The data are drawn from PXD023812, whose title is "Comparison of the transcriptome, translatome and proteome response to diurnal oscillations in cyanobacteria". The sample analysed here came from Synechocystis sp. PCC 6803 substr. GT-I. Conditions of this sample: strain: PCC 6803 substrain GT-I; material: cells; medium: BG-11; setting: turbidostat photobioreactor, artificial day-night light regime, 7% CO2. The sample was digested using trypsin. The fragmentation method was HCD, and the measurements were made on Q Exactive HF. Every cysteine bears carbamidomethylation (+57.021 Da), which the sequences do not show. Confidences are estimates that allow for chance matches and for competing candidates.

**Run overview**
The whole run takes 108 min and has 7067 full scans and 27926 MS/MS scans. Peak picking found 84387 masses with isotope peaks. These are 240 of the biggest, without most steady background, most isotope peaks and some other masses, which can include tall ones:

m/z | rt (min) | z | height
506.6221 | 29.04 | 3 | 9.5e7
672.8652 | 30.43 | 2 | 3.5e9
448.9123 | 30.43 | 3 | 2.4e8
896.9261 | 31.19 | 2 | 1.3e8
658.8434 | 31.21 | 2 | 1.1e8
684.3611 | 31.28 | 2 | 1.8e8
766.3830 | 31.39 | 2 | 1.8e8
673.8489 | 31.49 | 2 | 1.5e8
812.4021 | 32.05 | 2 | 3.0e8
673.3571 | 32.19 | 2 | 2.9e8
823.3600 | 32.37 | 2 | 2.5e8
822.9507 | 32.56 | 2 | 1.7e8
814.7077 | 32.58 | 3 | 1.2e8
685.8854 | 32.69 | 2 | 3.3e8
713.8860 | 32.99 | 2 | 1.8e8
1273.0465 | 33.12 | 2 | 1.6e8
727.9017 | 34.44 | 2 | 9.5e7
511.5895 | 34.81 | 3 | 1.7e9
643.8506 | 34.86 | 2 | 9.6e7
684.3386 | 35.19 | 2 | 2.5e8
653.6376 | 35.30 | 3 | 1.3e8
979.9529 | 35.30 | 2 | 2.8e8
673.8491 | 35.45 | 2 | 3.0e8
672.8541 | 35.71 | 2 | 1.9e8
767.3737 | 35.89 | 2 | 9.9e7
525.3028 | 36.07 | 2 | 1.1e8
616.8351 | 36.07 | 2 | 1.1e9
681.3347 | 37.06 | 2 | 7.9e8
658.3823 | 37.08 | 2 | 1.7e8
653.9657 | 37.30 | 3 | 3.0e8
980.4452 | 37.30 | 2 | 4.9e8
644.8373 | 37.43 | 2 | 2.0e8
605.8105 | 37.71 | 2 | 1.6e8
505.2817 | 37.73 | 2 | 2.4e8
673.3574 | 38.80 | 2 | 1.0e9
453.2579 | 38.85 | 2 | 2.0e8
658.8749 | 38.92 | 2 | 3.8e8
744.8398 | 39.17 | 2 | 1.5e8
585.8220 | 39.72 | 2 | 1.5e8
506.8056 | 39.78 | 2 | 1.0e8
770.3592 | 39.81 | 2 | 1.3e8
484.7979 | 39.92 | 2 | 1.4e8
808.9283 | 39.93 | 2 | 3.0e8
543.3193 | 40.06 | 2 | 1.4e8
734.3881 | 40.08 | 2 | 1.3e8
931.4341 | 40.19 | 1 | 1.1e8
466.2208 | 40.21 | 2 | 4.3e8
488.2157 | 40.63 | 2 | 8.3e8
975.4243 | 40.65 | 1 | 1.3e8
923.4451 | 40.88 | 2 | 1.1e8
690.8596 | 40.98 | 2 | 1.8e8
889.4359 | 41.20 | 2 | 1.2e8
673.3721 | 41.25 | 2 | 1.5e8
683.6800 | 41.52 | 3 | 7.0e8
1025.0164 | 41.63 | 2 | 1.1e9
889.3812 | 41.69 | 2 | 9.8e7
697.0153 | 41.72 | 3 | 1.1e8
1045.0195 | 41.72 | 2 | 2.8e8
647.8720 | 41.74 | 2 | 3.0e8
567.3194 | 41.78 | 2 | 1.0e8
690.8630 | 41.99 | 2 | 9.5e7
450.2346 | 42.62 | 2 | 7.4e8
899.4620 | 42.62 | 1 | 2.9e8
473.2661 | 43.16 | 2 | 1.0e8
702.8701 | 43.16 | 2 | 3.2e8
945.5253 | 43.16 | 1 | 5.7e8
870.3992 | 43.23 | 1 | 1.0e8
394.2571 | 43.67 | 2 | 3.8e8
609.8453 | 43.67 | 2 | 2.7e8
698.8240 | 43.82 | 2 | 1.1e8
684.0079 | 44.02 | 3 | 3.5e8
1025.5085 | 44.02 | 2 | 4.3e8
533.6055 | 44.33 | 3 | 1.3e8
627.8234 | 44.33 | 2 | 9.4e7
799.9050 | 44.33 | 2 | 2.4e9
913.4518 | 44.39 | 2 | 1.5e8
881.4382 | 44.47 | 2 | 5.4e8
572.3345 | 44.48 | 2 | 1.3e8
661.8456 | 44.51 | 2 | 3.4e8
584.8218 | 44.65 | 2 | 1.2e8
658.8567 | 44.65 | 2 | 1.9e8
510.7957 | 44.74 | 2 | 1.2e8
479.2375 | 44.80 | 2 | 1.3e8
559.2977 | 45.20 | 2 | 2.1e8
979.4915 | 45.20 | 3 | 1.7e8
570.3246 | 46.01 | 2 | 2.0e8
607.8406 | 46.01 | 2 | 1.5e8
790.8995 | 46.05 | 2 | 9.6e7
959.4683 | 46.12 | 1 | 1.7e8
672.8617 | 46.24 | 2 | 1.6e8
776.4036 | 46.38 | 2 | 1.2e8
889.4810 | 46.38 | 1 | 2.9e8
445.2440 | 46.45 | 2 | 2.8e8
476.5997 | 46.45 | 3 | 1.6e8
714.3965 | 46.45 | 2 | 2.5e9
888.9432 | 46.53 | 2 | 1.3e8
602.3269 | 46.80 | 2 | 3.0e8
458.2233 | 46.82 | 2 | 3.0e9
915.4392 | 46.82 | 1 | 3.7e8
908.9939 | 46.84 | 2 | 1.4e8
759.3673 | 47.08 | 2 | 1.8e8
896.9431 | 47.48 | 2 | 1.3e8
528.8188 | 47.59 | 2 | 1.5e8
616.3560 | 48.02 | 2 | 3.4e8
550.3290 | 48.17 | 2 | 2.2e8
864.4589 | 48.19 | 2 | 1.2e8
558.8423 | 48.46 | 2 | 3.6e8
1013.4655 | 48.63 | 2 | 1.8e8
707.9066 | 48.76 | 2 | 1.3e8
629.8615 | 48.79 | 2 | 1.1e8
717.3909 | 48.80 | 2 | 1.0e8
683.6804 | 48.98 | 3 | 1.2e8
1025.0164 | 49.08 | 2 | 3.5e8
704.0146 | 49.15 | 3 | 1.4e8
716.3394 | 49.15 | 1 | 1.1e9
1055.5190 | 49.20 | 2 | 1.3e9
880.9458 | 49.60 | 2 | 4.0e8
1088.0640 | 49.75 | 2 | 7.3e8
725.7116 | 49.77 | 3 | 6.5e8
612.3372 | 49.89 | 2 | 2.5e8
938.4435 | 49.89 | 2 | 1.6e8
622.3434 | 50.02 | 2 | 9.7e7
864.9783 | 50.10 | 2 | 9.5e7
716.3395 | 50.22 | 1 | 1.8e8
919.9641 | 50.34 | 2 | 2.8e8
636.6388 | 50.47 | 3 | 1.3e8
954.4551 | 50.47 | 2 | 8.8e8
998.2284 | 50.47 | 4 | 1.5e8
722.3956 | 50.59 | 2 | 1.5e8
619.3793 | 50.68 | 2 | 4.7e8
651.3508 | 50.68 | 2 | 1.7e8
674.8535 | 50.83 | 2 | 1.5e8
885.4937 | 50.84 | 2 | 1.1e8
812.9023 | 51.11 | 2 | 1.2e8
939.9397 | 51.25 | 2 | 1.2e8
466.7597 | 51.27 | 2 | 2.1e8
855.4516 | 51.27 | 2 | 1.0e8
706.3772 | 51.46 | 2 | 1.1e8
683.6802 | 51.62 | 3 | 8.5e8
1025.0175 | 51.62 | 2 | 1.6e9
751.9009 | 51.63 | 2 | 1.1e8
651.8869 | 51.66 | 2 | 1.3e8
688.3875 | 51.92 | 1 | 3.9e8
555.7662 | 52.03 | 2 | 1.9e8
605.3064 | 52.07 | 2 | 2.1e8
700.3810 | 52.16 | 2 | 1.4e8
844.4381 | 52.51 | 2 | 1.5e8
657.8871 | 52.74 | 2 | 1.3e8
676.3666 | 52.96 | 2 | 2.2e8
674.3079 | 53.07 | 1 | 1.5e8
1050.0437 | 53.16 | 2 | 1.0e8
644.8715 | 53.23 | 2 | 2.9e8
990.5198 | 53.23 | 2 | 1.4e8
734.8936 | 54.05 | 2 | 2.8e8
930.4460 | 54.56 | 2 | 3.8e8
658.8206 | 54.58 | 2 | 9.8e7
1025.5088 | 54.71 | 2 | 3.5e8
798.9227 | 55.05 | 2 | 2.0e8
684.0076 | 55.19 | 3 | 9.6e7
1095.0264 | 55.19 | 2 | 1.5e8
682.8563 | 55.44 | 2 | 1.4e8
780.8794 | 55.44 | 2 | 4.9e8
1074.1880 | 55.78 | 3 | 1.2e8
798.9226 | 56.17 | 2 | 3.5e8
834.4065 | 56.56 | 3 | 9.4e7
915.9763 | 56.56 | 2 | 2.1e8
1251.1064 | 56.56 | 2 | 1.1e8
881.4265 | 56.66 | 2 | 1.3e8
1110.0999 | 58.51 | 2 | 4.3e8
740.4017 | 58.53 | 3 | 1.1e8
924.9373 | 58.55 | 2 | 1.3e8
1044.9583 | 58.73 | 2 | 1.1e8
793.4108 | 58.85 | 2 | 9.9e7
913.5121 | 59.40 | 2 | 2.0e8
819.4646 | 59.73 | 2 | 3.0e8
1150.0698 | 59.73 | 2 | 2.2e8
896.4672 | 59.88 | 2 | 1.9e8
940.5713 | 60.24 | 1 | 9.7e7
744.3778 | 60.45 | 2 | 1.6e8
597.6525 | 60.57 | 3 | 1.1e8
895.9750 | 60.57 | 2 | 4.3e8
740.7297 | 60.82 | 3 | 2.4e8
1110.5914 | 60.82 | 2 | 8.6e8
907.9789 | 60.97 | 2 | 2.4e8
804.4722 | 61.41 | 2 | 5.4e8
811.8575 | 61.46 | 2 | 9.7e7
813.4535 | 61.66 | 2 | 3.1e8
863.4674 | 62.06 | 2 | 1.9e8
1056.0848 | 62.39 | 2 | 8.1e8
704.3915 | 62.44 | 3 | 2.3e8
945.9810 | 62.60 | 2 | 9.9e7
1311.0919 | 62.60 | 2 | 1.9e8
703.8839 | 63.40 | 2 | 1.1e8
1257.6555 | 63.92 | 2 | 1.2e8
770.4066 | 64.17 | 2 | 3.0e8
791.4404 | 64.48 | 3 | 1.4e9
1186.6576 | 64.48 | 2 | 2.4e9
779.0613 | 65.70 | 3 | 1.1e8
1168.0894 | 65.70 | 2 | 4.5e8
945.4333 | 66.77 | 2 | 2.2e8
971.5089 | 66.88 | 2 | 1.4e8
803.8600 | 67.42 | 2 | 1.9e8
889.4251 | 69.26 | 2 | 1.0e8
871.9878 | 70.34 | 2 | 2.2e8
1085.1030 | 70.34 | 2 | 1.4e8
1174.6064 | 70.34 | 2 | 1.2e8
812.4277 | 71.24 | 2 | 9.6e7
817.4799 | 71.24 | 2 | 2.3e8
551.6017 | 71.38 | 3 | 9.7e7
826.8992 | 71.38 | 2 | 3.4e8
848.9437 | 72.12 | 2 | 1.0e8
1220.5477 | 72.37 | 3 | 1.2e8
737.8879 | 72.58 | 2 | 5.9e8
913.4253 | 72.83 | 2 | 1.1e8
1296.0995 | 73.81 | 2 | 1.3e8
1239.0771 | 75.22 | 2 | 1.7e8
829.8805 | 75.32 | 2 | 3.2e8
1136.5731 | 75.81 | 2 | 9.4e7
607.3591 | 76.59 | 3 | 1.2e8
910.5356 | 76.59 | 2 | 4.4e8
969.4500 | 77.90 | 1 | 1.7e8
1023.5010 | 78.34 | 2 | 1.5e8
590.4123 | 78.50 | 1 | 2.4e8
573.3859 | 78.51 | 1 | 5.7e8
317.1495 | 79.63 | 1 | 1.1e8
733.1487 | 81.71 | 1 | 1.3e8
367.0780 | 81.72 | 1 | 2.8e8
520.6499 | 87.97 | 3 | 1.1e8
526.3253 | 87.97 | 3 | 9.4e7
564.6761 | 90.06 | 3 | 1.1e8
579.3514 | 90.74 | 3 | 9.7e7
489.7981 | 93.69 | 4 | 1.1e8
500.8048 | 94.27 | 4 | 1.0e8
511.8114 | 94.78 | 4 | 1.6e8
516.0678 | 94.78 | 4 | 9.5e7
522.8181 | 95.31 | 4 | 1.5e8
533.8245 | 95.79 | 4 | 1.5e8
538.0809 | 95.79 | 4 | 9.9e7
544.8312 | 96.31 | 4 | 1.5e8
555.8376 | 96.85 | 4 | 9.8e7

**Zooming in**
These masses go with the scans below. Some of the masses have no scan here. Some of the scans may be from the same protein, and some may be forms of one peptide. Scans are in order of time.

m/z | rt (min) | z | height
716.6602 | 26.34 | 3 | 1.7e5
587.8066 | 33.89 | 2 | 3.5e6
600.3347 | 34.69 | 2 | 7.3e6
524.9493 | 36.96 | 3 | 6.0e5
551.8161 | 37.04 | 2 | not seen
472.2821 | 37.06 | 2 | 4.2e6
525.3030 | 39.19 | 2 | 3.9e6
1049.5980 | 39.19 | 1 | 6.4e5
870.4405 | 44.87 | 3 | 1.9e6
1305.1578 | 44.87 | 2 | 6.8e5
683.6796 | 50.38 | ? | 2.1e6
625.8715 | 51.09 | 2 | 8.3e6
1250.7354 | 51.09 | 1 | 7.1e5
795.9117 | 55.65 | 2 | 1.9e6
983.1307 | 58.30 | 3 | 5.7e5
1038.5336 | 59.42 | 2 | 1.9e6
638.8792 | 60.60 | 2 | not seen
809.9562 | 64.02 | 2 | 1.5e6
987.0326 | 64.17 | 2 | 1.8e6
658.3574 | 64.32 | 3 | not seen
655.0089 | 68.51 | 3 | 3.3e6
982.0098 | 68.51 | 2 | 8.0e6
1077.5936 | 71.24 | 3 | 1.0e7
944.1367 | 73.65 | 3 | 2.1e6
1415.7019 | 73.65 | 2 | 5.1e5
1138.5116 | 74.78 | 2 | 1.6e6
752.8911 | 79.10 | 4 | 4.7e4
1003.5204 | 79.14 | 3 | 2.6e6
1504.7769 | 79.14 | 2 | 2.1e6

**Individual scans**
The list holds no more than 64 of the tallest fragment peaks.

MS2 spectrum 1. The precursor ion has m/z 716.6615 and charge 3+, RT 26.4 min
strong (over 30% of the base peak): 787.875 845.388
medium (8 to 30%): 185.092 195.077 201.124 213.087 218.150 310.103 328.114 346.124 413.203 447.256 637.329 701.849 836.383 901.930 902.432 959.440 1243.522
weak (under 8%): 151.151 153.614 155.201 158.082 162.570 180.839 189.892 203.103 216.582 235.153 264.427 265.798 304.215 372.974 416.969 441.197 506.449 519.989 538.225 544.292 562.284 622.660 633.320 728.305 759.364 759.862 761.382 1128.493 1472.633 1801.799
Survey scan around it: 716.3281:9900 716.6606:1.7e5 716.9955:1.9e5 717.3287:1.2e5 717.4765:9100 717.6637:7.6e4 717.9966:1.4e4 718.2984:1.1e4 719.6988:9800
Interpreted peaks: y2-NH3 201.12; a2 203.10; b2-H2O 213.09; y2 218.15; b3-H2O 328.11; b3 346.12; b4-H2O 441.20; y4 447.26; y10++ 544.29; y5 562.28; y6 633.32; y12++ 637.33; y13++ 701.85; y14++ 759.36; y14++ M+1 759.86; y7 761.38; y15++ 787.88; y16-H2O++ 836.38; y16++ 845.39; y17++ 901.93; y17++ M+1 902.43; y18++ 959.44
Suggested sequence: ETDIN(+0.98)GDEADRGIQADTQAK, probability 99%

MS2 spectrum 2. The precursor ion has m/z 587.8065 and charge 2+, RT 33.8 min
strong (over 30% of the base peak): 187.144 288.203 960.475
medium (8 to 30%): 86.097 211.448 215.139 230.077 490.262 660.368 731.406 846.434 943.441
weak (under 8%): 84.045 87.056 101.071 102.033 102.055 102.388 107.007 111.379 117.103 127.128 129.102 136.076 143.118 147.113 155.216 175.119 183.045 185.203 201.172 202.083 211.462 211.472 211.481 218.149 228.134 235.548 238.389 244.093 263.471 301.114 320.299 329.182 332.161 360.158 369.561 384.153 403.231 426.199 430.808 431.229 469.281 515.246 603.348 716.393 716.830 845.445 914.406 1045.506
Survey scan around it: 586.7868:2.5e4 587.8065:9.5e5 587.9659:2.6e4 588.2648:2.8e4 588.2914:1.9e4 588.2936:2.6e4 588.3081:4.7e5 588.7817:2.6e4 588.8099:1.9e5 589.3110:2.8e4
Interpreted peaks: Imm-L/I 86.10; Imm-N 87.06; y1 175.12; a2 187.14; internal-NN(+0.98)-CO 202.08; b2 215.14; internal-LN 228.13; internal-NN(+0.98) 230.08; internal-N(+0.98)AG 244.09; y2 288.20; internal-NN(+0.98)A 301.11; b3 329.18; y3 403.23; b4-H2O 426.20; y4 490.26; b5 515.25; y5 603.35; y6 660.37; y7 731.41; y8 846.43; y9-NH3 943.44; y9 960.48
Suggested sequence: TLNN(+0.98)AGISDIR, probability 95%

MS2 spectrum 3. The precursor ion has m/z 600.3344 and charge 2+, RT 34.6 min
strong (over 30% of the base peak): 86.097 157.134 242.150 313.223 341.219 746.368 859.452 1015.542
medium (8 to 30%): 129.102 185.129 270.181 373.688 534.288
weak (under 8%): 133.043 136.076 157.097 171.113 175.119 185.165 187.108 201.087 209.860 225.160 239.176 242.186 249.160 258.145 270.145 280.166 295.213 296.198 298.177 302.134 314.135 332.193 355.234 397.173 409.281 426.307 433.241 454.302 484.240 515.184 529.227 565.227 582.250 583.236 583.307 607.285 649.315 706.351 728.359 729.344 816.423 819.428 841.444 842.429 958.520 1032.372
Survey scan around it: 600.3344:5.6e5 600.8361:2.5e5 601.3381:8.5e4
Interpreted peaks: Imm-L/I 86.10; y1-H2O 129.10; internal-GV 157.10; a2 157.13; internal-IG 171.11; b2 185.13; b3 242.15; internal-IGV 270.18; a4 313.22; internal-PDT 314.14; y3 332.19; b4 341.22; y7++ 373.69; a5 426.31; y4 433.24; b5 454.30; internal-PDTTN 529.23; y5 534.29; y6 649.32; y7-H2O 728.36; y7-NH3 729.34; y7 746.37; y8-H2O 841.44; y8-NH3 842.43; y8 859.45; y9 958.52; y10 1015.54
Suggested sequence: AIGVIPDTTNAK, probability 99%

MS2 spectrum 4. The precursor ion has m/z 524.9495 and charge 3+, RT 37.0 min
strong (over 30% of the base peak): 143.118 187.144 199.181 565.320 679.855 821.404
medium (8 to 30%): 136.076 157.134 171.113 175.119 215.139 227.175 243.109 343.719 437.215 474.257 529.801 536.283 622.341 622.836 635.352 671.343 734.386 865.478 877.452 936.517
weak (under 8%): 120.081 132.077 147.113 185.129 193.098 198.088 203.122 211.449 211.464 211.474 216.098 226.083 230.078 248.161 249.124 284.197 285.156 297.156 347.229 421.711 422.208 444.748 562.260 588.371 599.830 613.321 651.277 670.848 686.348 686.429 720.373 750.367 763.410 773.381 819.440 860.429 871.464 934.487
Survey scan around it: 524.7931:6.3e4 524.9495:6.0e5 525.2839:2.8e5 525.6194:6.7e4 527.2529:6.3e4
Relative to scan 2, this peptide measures about 398.23 Da heavier. Shared peaks include that scan's b2 and y1. Moved by the same mass: that scan's y2 to 686.43 (y5 here).
Interpreted peaks: internal-GI-CO 143.12; internal-GI 171.11; y1 175.12; a2 187.14; b2 215.14; internal-NN(+0.98) 230.08; y5++ 343.72; y7++ 444.75; y9++ 529.80; y10++ 565.32; y11++ 622.84; y12-H2O++ 670.85; y12-NH3++ 671.34; y12++ 679.86; y5 686.43; y7-NH3 871.46
Suggested sequence: TLNN(+0.98)AGISDIRIER, probability 75%; else TLN(+0.98)NAGISDIRIER, probability 25%
Positional isomers that this scan does not fully resolve.

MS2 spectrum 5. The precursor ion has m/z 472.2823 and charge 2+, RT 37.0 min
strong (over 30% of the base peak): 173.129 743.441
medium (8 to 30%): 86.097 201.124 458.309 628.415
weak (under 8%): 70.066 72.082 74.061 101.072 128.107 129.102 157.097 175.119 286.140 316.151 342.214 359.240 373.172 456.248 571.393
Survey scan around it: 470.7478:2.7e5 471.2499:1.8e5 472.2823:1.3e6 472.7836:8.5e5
Interpreted peaks: Imm-V 72.08; a1 74.06; Imm-L/I 86.10; a2 173.13; y1 175.12; b2 201.12; internal-DGI 286.14; b3 316.15; y3-NH3 342.21; y3 359.24; b4 373.17; y4 458.31; y5 571.39; y6 628.42; y7 743.44
Suggested sequence: TVDGIVAIR, probability 99%

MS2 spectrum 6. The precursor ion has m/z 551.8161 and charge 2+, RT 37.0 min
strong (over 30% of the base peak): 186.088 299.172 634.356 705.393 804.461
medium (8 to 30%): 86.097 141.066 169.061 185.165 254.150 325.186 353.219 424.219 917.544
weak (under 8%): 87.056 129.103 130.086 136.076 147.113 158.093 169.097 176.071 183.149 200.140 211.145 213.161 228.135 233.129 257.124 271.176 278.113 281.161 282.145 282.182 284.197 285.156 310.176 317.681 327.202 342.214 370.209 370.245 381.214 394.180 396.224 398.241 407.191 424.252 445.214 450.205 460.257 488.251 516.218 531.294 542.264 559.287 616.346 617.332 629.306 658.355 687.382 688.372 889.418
Interpreted peaks: Imm-L/I 86.10; Imm-N 87.06; y1-H2O 129.10; y1-NH3 130.09; Imm-Y 136.08; y1 147.11; a2 158.09; b2-NH3 169.06; internal-AP 169.10; internal-PI-CO 183.15; internal-LV-CO 185.17; b2 186.09; internal-NL-CO 200.14; internal-PI 211.15; internal-LV 213.16; internal-NL 228.14; a3 271.18; internal-NY 278.11; b3-H2O 281.16; b3-NH3 282.15; internal-API 282.18; internal-LVA 284.20; b3 299.17; y2 310.18; y5++ 317.68; internal-PIN 325.19; internal-NLV 327.20; a4 370.25; b4-NH3 381.21; internal-APIN 396.22; b4 398.24; y3-NH3 407.19; y3 424.22; internal-PINY 488.25; y5-NH3 617.33; y5 634.36; y6-NH3 688.37; y6 705.39; y7 804.46; y8 917.54
Suggested sequence: ANLVAPINYK, probability 99%

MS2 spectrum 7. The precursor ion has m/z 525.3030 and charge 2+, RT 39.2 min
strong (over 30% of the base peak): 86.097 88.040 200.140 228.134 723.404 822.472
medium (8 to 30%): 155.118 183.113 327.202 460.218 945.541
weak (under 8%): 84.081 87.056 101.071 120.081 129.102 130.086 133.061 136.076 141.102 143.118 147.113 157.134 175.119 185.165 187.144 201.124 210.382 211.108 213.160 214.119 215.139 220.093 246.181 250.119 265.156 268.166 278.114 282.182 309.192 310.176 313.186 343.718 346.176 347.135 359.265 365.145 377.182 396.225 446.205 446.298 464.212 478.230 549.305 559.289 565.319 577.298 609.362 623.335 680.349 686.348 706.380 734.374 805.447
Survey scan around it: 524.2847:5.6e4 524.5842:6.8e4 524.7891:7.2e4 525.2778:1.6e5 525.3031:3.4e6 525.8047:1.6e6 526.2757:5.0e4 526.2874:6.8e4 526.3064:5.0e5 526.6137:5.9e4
Interpreted peaks: Imm-K-NH3 84.08; Imm-L/I 86.10; a1 87.06; y1-H2O 129.10; y1-NH3 130.09; Imm-Y 136.08; y1 147.11; internal-SL-H2O 183.11; internal-LV-CO 185.17; a2 200.14; internal-SL 201.12; b2-NH3 211.11; internal-LV 213.16; internal-VN 214.12; y4-NH3++ 215.14; b2 228.13; y2 246.18; internal-NY-CO 250.12; internal-NY 278.11; b3-H2O 309.19; b3-NH3 310.18; b3 327.20; internal-NYS-H2O 347.14; y3 359.27; internal-NYS 365.15; internal-VNY 377.18; y4 446.30; internal-VNYS 464.21; internal-NYSL 478.23; y5 609.36; y6-NH3 706.38; y6 723.40; y7-NH3 805.45; y7 822.47
Suggested sequence: NLVNYSLVK, probability 99%

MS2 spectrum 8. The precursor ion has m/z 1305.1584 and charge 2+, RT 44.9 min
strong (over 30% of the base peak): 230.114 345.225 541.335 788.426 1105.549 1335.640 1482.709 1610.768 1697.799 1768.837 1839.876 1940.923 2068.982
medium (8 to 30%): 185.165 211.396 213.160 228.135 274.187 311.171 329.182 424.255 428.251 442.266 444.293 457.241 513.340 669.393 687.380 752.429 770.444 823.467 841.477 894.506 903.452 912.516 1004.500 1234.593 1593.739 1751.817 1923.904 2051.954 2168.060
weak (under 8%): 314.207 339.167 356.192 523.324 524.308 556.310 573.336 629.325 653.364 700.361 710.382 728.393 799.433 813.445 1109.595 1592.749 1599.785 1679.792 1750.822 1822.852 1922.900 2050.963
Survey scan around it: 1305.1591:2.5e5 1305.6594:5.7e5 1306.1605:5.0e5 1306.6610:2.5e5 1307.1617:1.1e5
Interpreted peaks: a2 185.17; b2 213.16; internal-QV 228.14; internal-TQ 230.11; y2 274.19; internal-VTQ-H2O 311.17; b3 314.21; internal-VTQ 329.18; y3 345.23; internal-QVQ 356.19; b4-H2O 424.26; internal-VTQV 428.25; b4 442.27; y4 444.29; internal-TQVQ 457.24; a5 513.34; b5-H2O 523.32; b5-NH3 524.31; b5 541.34; y5-NH3 556.31; y5 573.34; b6 669.39; y6 687.38; b7-H2O 752.43; b7 770.44; y7 788.43; b8-H2O 823.47; b8 841.48; b9-H2O 894.51; y8 903.45; b9 912.52; y9 1004.50; y10 1105.55; b11-H2O 1109.60; y11 1234.59; y12 1335.64; y13 1482.71; y14-H2O 1592.75; y14-NH3 1593.74; y14 1610.77; y15-H2O 1679.79; y15 1697.80; y16-H2O 1750.82; y16-NH3 1751.82; y16 1768.84; y17-NH3 1822.85; y17 1839.88; y18-NH3 1923.90; y18 1940.92; y19-H2O 2050.96; y19-NH3 2051.95; y19 2068.98; y20 2168.06
Suggested sequence: IVTQVQTAASQFTETTDTNEVAVR, probability 99%

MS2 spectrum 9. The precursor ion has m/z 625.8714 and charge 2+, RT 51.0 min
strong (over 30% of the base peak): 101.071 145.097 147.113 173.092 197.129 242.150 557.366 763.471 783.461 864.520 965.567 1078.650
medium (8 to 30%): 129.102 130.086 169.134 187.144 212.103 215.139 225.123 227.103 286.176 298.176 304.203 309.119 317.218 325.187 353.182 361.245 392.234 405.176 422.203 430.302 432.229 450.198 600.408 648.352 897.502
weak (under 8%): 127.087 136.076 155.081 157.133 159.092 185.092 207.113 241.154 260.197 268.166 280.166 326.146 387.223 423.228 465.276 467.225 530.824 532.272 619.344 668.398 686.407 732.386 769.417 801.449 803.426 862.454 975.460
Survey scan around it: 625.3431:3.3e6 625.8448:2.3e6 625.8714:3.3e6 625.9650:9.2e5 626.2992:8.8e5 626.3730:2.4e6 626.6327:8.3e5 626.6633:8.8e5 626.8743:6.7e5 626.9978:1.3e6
Interpreted peaks: y1-H2O 129.10; y1-NH3 130.09; Imm-Y 136.08; a2 145.10; y1 147.11; b2-H2O 155.08; b2 173.09; internal-LT-CO 187.14; internal-LT-H2O 197.13; internal-LT 215.14; y2 260.20; b3-H2O 268.17; b3 286.18; y3 317.22; b4 387.22; y4 430.30; y10-H2O++ 530.82; y6 600.41; y7 763.47; b8-H2O 803.43; y8 864.52; y9 965.57; y10 1078.65
Suggested sequence: TALTTYGILGIK, probability 99%

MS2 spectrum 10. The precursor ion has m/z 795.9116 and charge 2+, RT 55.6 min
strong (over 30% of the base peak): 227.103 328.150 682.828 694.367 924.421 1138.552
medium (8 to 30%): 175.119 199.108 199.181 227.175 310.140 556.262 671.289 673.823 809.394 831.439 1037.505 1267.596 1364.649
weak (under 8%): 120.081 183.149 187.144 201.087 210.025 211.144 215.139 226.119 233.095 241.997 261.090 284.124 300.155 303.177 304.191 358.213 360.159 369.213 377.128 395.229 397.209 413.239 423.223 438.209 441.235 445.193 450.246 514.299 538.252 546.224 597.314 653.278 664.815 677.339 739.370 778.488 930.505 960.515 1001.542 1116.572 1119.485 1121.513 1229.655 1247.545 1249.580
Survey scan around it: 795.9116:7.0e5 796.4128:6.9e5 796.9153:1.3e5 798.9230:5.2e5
Interpreted peaks: Imm-F 120.08; y1 175.12; internal-LP-CO 183.15; internal-TI-CO 187.14; internal-PE-CO 199.11; a2 199.18; internal-LP 211.14; internal-TI 215.14; internal-PE 227.10; b2 227.18; y2 303.18; internal-PET-H2O 310.14; internal-PET 328.15; internal-LPET 441.24; internal-TIDD 445.19; y3 450.25; internal-PETID 556.26; y4 597.31; internal-PETIDD 671.29; y11-H2O++ 673.82; y5-NH3 677.34; y11++ 682.83; y5 694.37; y12++ 739.37; y6 809.39; y7 924.42; y8 1037.51; y9 1138.55; y10-H2O 1249.58; y10 1267.60; y11 1364.65
Suggested sequence: ILPETIDDPFFQR, probability 99%

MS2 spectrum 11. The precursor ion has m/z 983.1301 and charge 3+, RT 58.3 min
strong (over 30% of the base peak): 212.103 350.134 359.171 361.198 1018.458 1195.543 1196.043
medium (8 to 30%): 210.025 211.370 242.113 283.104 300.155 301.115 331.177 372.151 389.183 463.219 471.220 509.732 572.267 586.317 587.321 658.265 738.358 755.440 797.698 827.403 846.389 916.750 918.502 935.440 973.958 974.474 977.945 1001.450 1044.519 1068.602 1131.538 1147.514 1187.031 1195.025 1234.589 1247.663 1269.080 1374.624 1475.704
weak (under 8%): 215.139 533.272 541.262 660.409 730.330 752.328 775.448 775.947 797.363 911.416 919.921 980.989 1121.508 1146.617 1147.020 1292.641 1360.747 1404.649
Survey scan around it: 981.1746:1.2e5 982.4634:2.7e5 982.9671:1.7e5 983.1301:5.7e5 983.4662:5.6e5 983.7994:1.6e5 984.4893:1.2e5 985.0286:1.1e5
Interpreted peaks: internal-PNF 359.17; y2 361.20; internal-PYQ 389.18; y8++ 509.73; internal-PKDDSD 658.27; y12++ 738.36; internal-PYQYEA 752.33; y14-H2O++ 846.39; y15-NH3++ 911.42; y22+++ 916.75; y15++ 919.92; y16++ 1001.45; y8 1018.46; y9 1131.54; y18++ 1147.02; y18++ M+1 1147.51; y19-NH3++ 1187.03; y19++ 1195.54; y19++ M+1 1196.04; y20++ 1269.08; y22++ 1374.62; y11 1404.65; y12 1475.70
Suggested sequence: VVPNFPYQYEAYACLLPKDDSDWR selected as M+1, probability 90%

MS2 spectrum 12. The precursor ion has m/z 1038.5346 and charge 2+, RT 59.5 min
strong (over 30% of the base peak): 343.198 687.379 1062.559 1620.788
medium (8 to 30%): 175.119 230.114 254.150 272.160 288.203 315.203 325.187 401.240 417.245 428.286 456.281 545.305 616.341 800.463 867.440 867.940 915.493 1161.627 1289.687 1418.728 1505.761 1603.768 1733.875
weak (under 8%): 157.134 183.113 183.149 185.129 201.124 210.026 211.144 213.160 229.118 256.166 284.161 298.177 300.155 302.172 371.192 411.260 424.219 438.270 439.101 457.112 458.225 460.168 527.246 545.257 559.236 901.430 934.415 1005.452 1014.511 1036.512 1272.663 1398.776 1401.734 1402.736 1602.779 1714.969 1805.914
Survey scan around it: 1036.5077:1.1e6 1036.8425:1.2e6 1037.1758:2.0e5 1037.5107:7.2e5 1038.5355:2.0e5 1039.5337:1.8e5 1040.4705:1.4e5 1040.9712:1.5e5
Interpreted peaks: internal-AI-CO 157.13; y1 175.12; b2-H2O 183.11; internal-AI 185.13; b2 201.12; internal-IN(+0.98) 229.12; internal-SAA 230.11; b3-H2O 254.15; internal-AAI 256.17; b3 272.16; y2 288.20; internal-AIN(+0.98) 300.16; a4 315.20; b4-H2O 325.19; b4 343.20; internal-QEI 371.19; y3 417.25; a5 428.29; b5-H2O 438.27; b5 456.28; internal-N(+0.98)SEQ 460.17; y4 545.31; y5 616.34; y6 687.38; y7 800.46; y15++ 867.44; y15++ M+1 867.94; y8 915.49; b10 1014.51; y9 1062.56; y10 1161.63; y11-NH3 1272.66; y11 1289.69; y12 1418.73; y13 1505.76; y14-H2O 1602.78; y14-NH3 1603.77; y14 1620.79; y15 1733.88
Suggested sequence: ISAAIN(+0.98)SEQVFDIAAQEIR, probability 99%

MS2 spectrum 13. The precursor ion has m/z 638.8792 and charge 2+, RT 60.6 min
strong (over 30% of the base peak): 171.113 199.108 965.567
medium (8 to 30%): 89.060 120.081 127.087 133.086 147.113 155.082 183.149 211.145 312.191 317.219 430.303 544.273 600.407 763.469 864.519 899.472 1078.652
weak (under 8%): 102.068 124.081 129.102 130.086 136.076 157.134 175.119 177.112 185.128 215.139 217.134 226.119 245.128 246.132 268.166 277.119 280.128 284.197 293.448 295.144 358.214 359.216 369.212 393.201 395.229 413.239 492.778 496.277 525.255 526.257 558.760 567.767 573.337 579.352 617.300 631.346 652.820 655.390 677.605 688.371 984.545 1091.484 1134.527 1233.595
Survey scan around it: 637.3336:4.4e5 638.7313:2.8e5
Compared with scan 9, the neutral mass is about 26.02 Da heavier. The peaks in common include scan 9's y1, y3, y4, y6, y7, y8, y9 and y10. Shifted by that mass: that scan's b2 to 199.11, b3 to 312.19, b4 to 413.24.
Interpreted peaks: y1-H2O 129.10; y1-NH3 130.09; Imm-Y 136.08; y1 147.11; internal-AL-CO 157.13; a2 171.11; internal-AL 185.13; b2 199.11; internal-LT 215.14; a3 284.20; b3 312.19; y3 317.22; b4-H2O 395.23; b4 413.24; y4 430.30; b5-H2O 496.28; y6 600.41; y7 763.47; y8 864.52; y9 965.57; y10 1078.65
Suggested sequence: (+26.02)-TALTTYGILGIK, probability 85%

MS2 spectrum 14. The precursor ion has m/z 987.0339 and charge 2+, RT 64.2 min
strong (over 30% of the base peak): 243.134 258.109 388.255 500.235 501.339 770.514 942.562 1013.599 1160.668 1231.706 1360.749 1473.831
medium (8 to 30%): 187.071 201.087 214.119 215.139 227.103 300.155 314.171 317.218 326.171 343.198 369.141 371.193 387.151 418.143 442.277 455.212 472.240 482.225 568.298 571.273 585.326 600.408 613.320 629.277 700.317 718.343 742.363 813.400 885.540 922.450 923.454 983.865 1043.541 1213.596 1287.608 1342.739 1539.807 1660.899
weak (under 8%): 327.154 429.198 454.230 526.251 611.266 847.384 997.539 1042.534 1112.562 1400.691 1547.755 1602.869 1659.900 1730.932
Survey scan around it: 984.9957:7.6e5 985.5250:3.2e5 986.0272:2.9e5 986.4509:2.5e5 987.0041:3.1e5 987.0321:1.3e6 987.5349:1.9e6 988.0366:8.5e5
Interpreted peaks: internal-GE 187.07; internal-EA 201.09; a2 215.14; b2 243.13; internal-EAG 258.11; internal-GEI 300.16; b3 314.17; y3 317.22; a4 343.20; b4 371.19; internal-EAGE 387.15; y4 388.26; internal-GEIE 429.20; a5 472.24; b5-H2O 482.23; b5 500.24; y5 501.34; a6 585.33; y6 600.41; b6 613.32; b7 742.36; y8 770.51; b8 813.40; y9 885.54; y10 942.56; y11 1013.60; y12 1160.67; y13 1231.71; y14-H2O 1342.74; y14 1360.75; y15 1473.83; y16 1602.87; y17 1659.90; y17 M+1 1660.90; y18 1730.93
Suggested sequence: LEAGEIEAFAGDGIVLAGLK, probability 99%

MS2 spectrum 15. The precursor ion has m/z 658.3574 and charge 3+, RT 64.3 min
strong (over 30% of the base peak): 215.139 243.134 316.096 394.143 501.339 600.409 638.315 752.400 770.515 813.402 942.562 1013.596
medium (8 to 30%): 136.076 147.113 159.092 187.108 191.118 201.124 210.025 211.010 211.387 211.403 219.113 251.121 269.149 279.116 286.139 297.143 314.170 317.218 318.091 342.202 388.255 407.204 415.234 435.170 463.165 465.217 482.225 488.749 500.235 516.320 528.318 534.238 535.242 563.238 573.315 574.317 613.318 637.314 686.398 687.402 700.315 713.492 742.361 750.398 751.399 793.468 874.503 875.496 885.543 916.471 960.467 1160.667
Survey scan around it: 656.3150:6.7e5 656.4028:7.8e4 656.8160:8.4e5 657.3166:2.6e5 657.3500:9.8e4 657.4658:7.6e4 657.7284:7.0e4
The same neutral mass as scan 14, in a different charge state and at about the same time. Recurring here: scan 14's y4, y5, y6, y8, y9, y10, y11 and y12.
Interpreted peaks: y1 147.11; internal-AF-CO 191.12; a2 215.14; internal-AF 219.11; b2 243.13; internal-DGI 286.14; b3 314.17; y3 317.22; y4 388.26; b5-H2O 482.23; b5 500.24; y5 501.34; y6 600.41; b6 613.32; y7 713.49; b7 742.36; y8 770.52; b8 813.40; y9 885.54; y10 942.56; b9 960.47; y11 1013.60; y12 1160.67
Suggested sequence: LEAGEIEAFAGDGIVLAGLK, probability 99%

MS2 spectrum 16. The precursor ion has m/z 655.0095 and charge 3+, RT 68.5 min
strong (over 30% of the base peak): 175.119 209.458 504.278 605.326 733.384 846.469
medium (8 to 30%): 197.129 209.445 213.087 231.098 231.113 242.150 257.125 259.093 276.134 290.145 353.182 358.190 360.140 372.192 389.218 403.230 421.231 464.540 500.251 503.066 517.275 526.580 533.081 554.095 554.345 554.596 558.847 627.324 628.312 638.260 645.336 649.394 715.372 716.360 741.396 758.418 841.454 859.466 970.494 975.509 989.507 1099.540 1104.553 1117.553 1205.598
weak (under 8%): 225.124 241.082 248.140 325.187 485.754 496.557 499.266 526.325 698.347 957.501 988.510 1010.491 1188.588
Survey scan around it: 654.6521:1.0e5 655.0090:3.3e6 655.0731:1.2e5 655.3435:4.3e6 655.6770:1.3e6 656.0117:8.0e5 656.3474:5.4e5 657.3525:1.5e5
Interpreted peaks: y1 175.12; internal-TE-H2O 213.09; internal-TE 231.10; internal-EE-H2O 241.08; internal-LQ 242.15; a2 248.14; internal-QQ 257.13; internal-EE 259.09; b2 276.13; y2 290.15; y6-H2O++ 358.19; internal-TEE 360.14; b3-NH3 372.19; b3 389.22; y3 403.23; b4-H2O 499.27; b4-NH3 500.25; y4 504.28; b4 517.28; y5 605.33; b5-H2O 627.32; b5-NH3 628.31; b5 645.34; y6-H2O 715.37; y6-NH3 716.36; y6 733.38; b6-NH3 741.40; b6 758.42; b7-H2O 841.45; y7 846.47; b7 859.47; y8-H2O 957.50; b8-H2O 970.49; y8 975.51; b8 988.51; b9-H2O 1099.54; y9 1104.55; b9 1117.55; y10 1205.60
Suggested sequence: QFLQQLTEELQTTLDR, probability 99%

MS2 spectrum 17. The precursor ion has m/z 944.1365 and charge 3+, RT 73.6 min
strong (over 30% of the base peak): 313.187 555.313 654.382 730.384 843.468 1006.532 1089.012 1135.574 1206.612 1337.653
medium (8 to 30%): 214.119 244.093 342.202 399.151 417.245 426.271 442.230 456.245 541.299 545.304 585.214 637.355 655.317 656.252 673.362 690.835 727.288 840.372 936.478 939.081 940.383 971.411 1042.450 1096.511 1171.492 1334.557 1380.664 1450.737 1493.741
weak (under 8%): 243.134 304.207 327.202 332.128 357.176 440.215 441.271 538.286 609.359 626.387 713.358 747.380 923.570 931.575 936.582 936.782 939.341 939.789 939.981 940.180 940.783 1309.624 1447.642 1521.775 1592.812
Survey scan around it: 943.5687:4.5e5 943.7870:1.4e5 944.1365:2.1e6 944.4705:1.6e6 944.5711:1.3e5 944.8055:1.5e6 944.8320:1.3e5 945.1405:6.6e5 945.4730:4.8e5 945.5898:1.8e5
Interpreted peaks: b2 214.12; internal-IE 243.13; b3 313.19; internal-NVI 327.20; internal-MAE 332.13; internal-VIE 342.20; internal-PN(+0.98)AD 399.15; y3 417.25; b4 426.27; internal-VIEV 441.27; internal-NVIE 456.25; b5-NH3 538.29; y4 545.30; b5 555.31; internal-PN(+0.98)ADAD 585.21; a6 626.39; b6-NH3 637.36; b6 654.38; y5 673.36; y6-NH3 713.36; y6 730.38; y7 843.47; y8 1006.53; y20++ 1089.01; y9 1135.57; y10 1206.61; b13 1309.62; y11 1337.65; b14 1380.66; y12 1450.74; b15 1493.74; y13 1521.78; y14 1592.81
Suggested sequence: VNVIEVPN(+0.98)ADADAALMAEYIGQQLER, probability 90%

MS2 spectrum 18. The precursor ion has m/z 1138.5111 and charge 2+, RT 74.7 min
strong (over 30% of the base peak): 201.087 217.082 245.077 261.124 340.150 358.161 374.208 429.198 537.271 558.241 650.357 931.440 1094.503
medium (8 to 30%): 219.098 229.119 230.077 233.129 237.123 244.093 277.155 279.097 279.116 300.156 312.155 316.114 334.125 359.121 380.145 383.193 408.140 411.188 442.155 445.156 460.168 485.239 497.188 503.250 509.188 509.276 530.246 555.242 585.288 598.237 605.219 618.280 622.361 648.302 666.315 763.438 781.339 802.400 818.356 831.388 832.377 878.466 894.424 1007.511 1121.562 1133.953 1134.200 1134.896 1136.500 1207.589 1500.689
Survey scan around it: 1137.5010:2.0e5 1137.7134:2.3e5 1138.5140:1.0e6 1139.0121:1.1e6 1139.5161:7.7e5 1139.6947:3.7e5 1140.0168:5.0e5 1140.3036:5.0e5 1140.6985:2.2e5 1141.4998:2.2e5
Interpreted peaks: y2-H2O 201.09; a2 217.08; y2 219.10; internal-DL 229.12; internal-DN 230.08; internal-PY-CO 233.13; internal-NE 244.09; b2 245.08; internal-PY 261.12; internal-YL 277.16; internal-YD 279.10; internal-DLA 300.16; y3-H2O 316.11; y3 334.13; b3-H2O 340.15; b3 358.16; internal-DNE 359.12; internal-PYL 374.21; internal-TYD 380.15; internal-YDE 408.14; b4-H2O 411.19; b4 429.20; internal-DNET 460.17; y4 497.19; internal-EPYL 503.25; internal-ETYD 509.19; a5 530.25; internal-PYLY 537.27; b5 558.24; y5 598.24; internal-PYLYL 650.36; internal-PYLYLL 763.44; b7 818.36; b8 931.44; b9 1094.50; b10 1207.59
Suggested sequence: EDLAEPYLYLLDNETYDEA, probability 99%

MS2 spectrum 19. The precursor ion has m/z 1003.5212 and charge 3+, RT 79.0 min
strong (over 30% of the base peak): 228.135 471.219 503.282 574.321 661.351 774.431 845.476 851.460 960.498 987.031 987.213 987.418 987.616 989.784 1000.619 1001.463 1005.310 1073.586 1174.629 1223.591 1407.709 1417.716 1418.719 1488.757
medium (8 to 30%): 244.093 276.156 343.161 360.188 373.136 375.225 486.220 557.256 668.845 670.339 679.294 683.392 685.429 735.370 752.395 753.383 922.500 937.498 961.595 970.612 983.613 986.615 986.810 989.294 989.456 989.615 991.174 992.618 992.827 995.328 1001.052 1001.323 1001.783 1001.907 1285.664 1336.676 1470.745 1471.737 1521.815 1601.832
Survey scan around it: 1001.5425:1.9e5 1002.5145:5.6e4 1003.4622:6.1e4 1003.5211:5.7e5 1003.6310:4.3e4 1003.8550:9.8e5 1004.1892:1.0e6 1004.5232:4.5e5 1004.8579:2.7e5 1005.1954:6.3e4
Interpreted peaks: b2 228.14; internal-DQ 244.09; y2 276.16; b3 343.16; internal-AGDE 373.14; y3 375.23; b4 471.22; y4 503.28; y5 574.32; y6 661.35; b7-NH3 735.37; b7 752.40; y7 774.43; y8 845.48; b8 851.46; b9 922.50; y9 960.50; y10 1073.59; y11 1174.63; b12 1223.59; y12-NH3 1285.66; b13 1336.68; b14 1407.71; y13 1417.72; y13 M+1 1418.72; y14-H2O 1470.75; y14-NH3 1471.74; y14 1488.76; y15 1601.83
Suggested sequence: NLDQPLAVAGDELAIADQTIDALSAQVEK, probability 99%

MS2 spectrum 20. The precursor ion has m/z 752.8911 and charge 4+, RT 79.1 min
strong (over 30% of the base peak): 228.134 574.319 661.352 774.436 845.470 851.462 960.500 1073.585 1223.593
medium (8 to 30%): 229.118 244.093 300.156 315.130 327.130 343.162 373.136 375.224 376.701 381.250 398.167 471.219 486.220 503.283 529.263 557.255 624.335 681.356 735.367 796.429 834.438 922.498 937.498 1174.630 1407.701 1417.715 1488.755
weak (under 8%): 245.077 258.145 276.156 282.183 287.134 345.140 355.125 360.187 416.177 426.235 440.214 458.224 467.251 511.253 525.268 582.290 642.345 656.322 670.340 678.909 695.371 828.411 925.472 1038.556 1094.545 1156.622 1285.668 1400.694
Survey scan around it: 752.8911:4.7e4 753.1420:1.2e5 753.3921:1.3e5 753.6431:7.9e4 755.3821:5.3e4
Same neutral mass as scan 19, at another charge and at about the same time. The peaks in common include scan 19's y6, y7, y8, y9, y10, y11, y13 and y14.
Interpreted peaks: b2 228.13; internal-LD 229.12; internal-DQ 244.09; internal-DE 245.08; y2-H2O 258.15; y2 276.16; internal-PLA 282.18; internal-SAQ 287.13; internal-IAD 300.16; internal-ADQ 315.13; internal-DQT-H2O 327.13; b3 343.16; internal-DQT 345.14; internal-AGDE 373.14; y3 375.22; internal-PLAV 381.25; internal-ADQT 416.18; internal-DQTI 458.22; b4 471.22; y4 503.28; y5 574.32; y6 661.35; b6 681.36; b7-NH3 735.37; y7 774.44; b8-NH3 834.44; y8 845.47; b8 851.46; b9 922.50; y9 960.50; y10 1073.59; b11 1094.55; y11-H2O 1156.62; y11 1174.63; b12 1223.59; y12-NH3 1285.67; y13-NH3 1400.69; b14 1407.70; y13 1417.72; y14 1488.76
Suggested sequence: NLDQPLAVAGDELAIADQTIDALSAQVEK, probability 99%

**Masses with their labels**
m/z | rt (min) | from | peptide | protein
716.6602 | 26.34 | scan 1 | ETDIN(+0.98)GDEADRGIQADTQAK | sll0041
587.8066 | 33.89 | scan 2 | TLNN(+0.98)AGISDIR | rpsC
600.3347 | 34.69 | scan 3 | AIGVIPDTTNAK | Sll0224 protein (P72707)
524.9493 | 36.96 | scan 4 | TLNN(+0.98)AGISDIRIER (site uncertain) | rpsC
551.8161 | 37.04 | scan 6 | ANLVAPINYK | sll0041
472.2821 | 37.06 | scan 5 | TVDGIVAIR | sll0041
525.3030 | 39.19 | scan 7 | NLVNYSLVK | Sll0224 protein (P72707)
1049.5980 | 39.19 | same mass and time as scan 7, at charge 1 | NLVNYSLVK | Sll0224 protein (P72707)
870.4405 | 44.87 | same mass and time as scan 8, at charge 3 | IVTQVQTAASQFTETTDTNEVAVR | sll0041
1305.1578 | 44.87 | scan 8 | IVTQVQTAASQFTETTDTNEVAVR | sll0041
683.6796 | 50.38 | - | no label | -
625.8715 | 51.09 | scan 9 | TALTTYGILGIK | rpsC
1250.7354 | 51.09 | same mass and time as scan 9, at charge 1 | TALTTYGILGIK | rpsC
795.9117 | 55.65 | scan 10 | ILPETIDDPFFQR | sll0086
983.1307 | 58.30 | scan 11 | VVPNFPYQYEAYACLLPKDDSDWR selected as M+1 | Sll0224 protein (P72707)
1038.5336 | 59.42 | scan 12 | ISAAIN(+0.98)SEQVFDIAAQEIR | sll0041
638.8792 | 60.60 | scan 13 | (+26.02)-TALTTYGILGIK | rpsC
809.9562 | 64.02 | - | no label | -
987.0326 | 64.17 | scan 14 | LEAGEIEAFAGDGIVLAGLK | Sll0224 protein (P72707)
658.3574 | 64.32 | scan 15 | LEAGEIEAFAGDGIVLAGLK | Sll0224 protein (P72707)
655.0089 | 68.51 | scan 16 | QFLQQLTEELQTTLDR | sll0041
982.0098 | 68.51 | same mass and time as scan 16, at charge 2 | QFLQQLTEELQTTLDR | sll0041
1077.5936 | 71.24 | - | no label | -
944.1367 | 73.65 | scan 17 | VNVIEVPN(+0.98)ADADAALMAEYIGQQLER | rpsC
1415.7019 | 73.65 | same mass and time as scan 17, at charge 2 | VNVIEVPN(+0.98)ADADAALMAEYIGQQLER | rpsC
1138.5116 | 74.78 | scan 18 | EDLAEPYLYLLDNETYDEA | ssl0461
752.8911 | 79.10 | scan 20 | NLDQPLAVAGDELAIADQTIDALSAQVEK | sll0041
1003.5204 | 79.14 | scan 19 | NLDQPLAVAGDELAIADQTIDALSAQVEK | sll0041
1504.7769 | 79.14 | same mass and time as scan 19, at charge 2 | NLDQPLAVAGDELAIADQTIDALSAQVEK | sll0041

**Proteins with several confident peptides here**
- Scans 1, 5, 6, 8, 12, 16, 19 and 20: 7 peptides of Putative methyl-accepting chemotaxis protein sll0041 (sll0041, Q55445). These scans cover residues 71-90, 286-314, 465-480, 504-522, 604-613, 720-743 and 801-809 of its 1000 residues.
- Scans 2, 4, 9, 13 and 17: 4 peptides of Small ribosomal subunit protein uS3 (rpsC, P73314). These scans cover residues 46-59, 103-128 and 190-201 of its 240 residues.
- Scans 3, 7, 11, 14 and 15: 4 peptides of Sll0224 protein (sll0224, P72707). These scans cover residues 148-159, 183-202 and 213-245 of its 298 residues.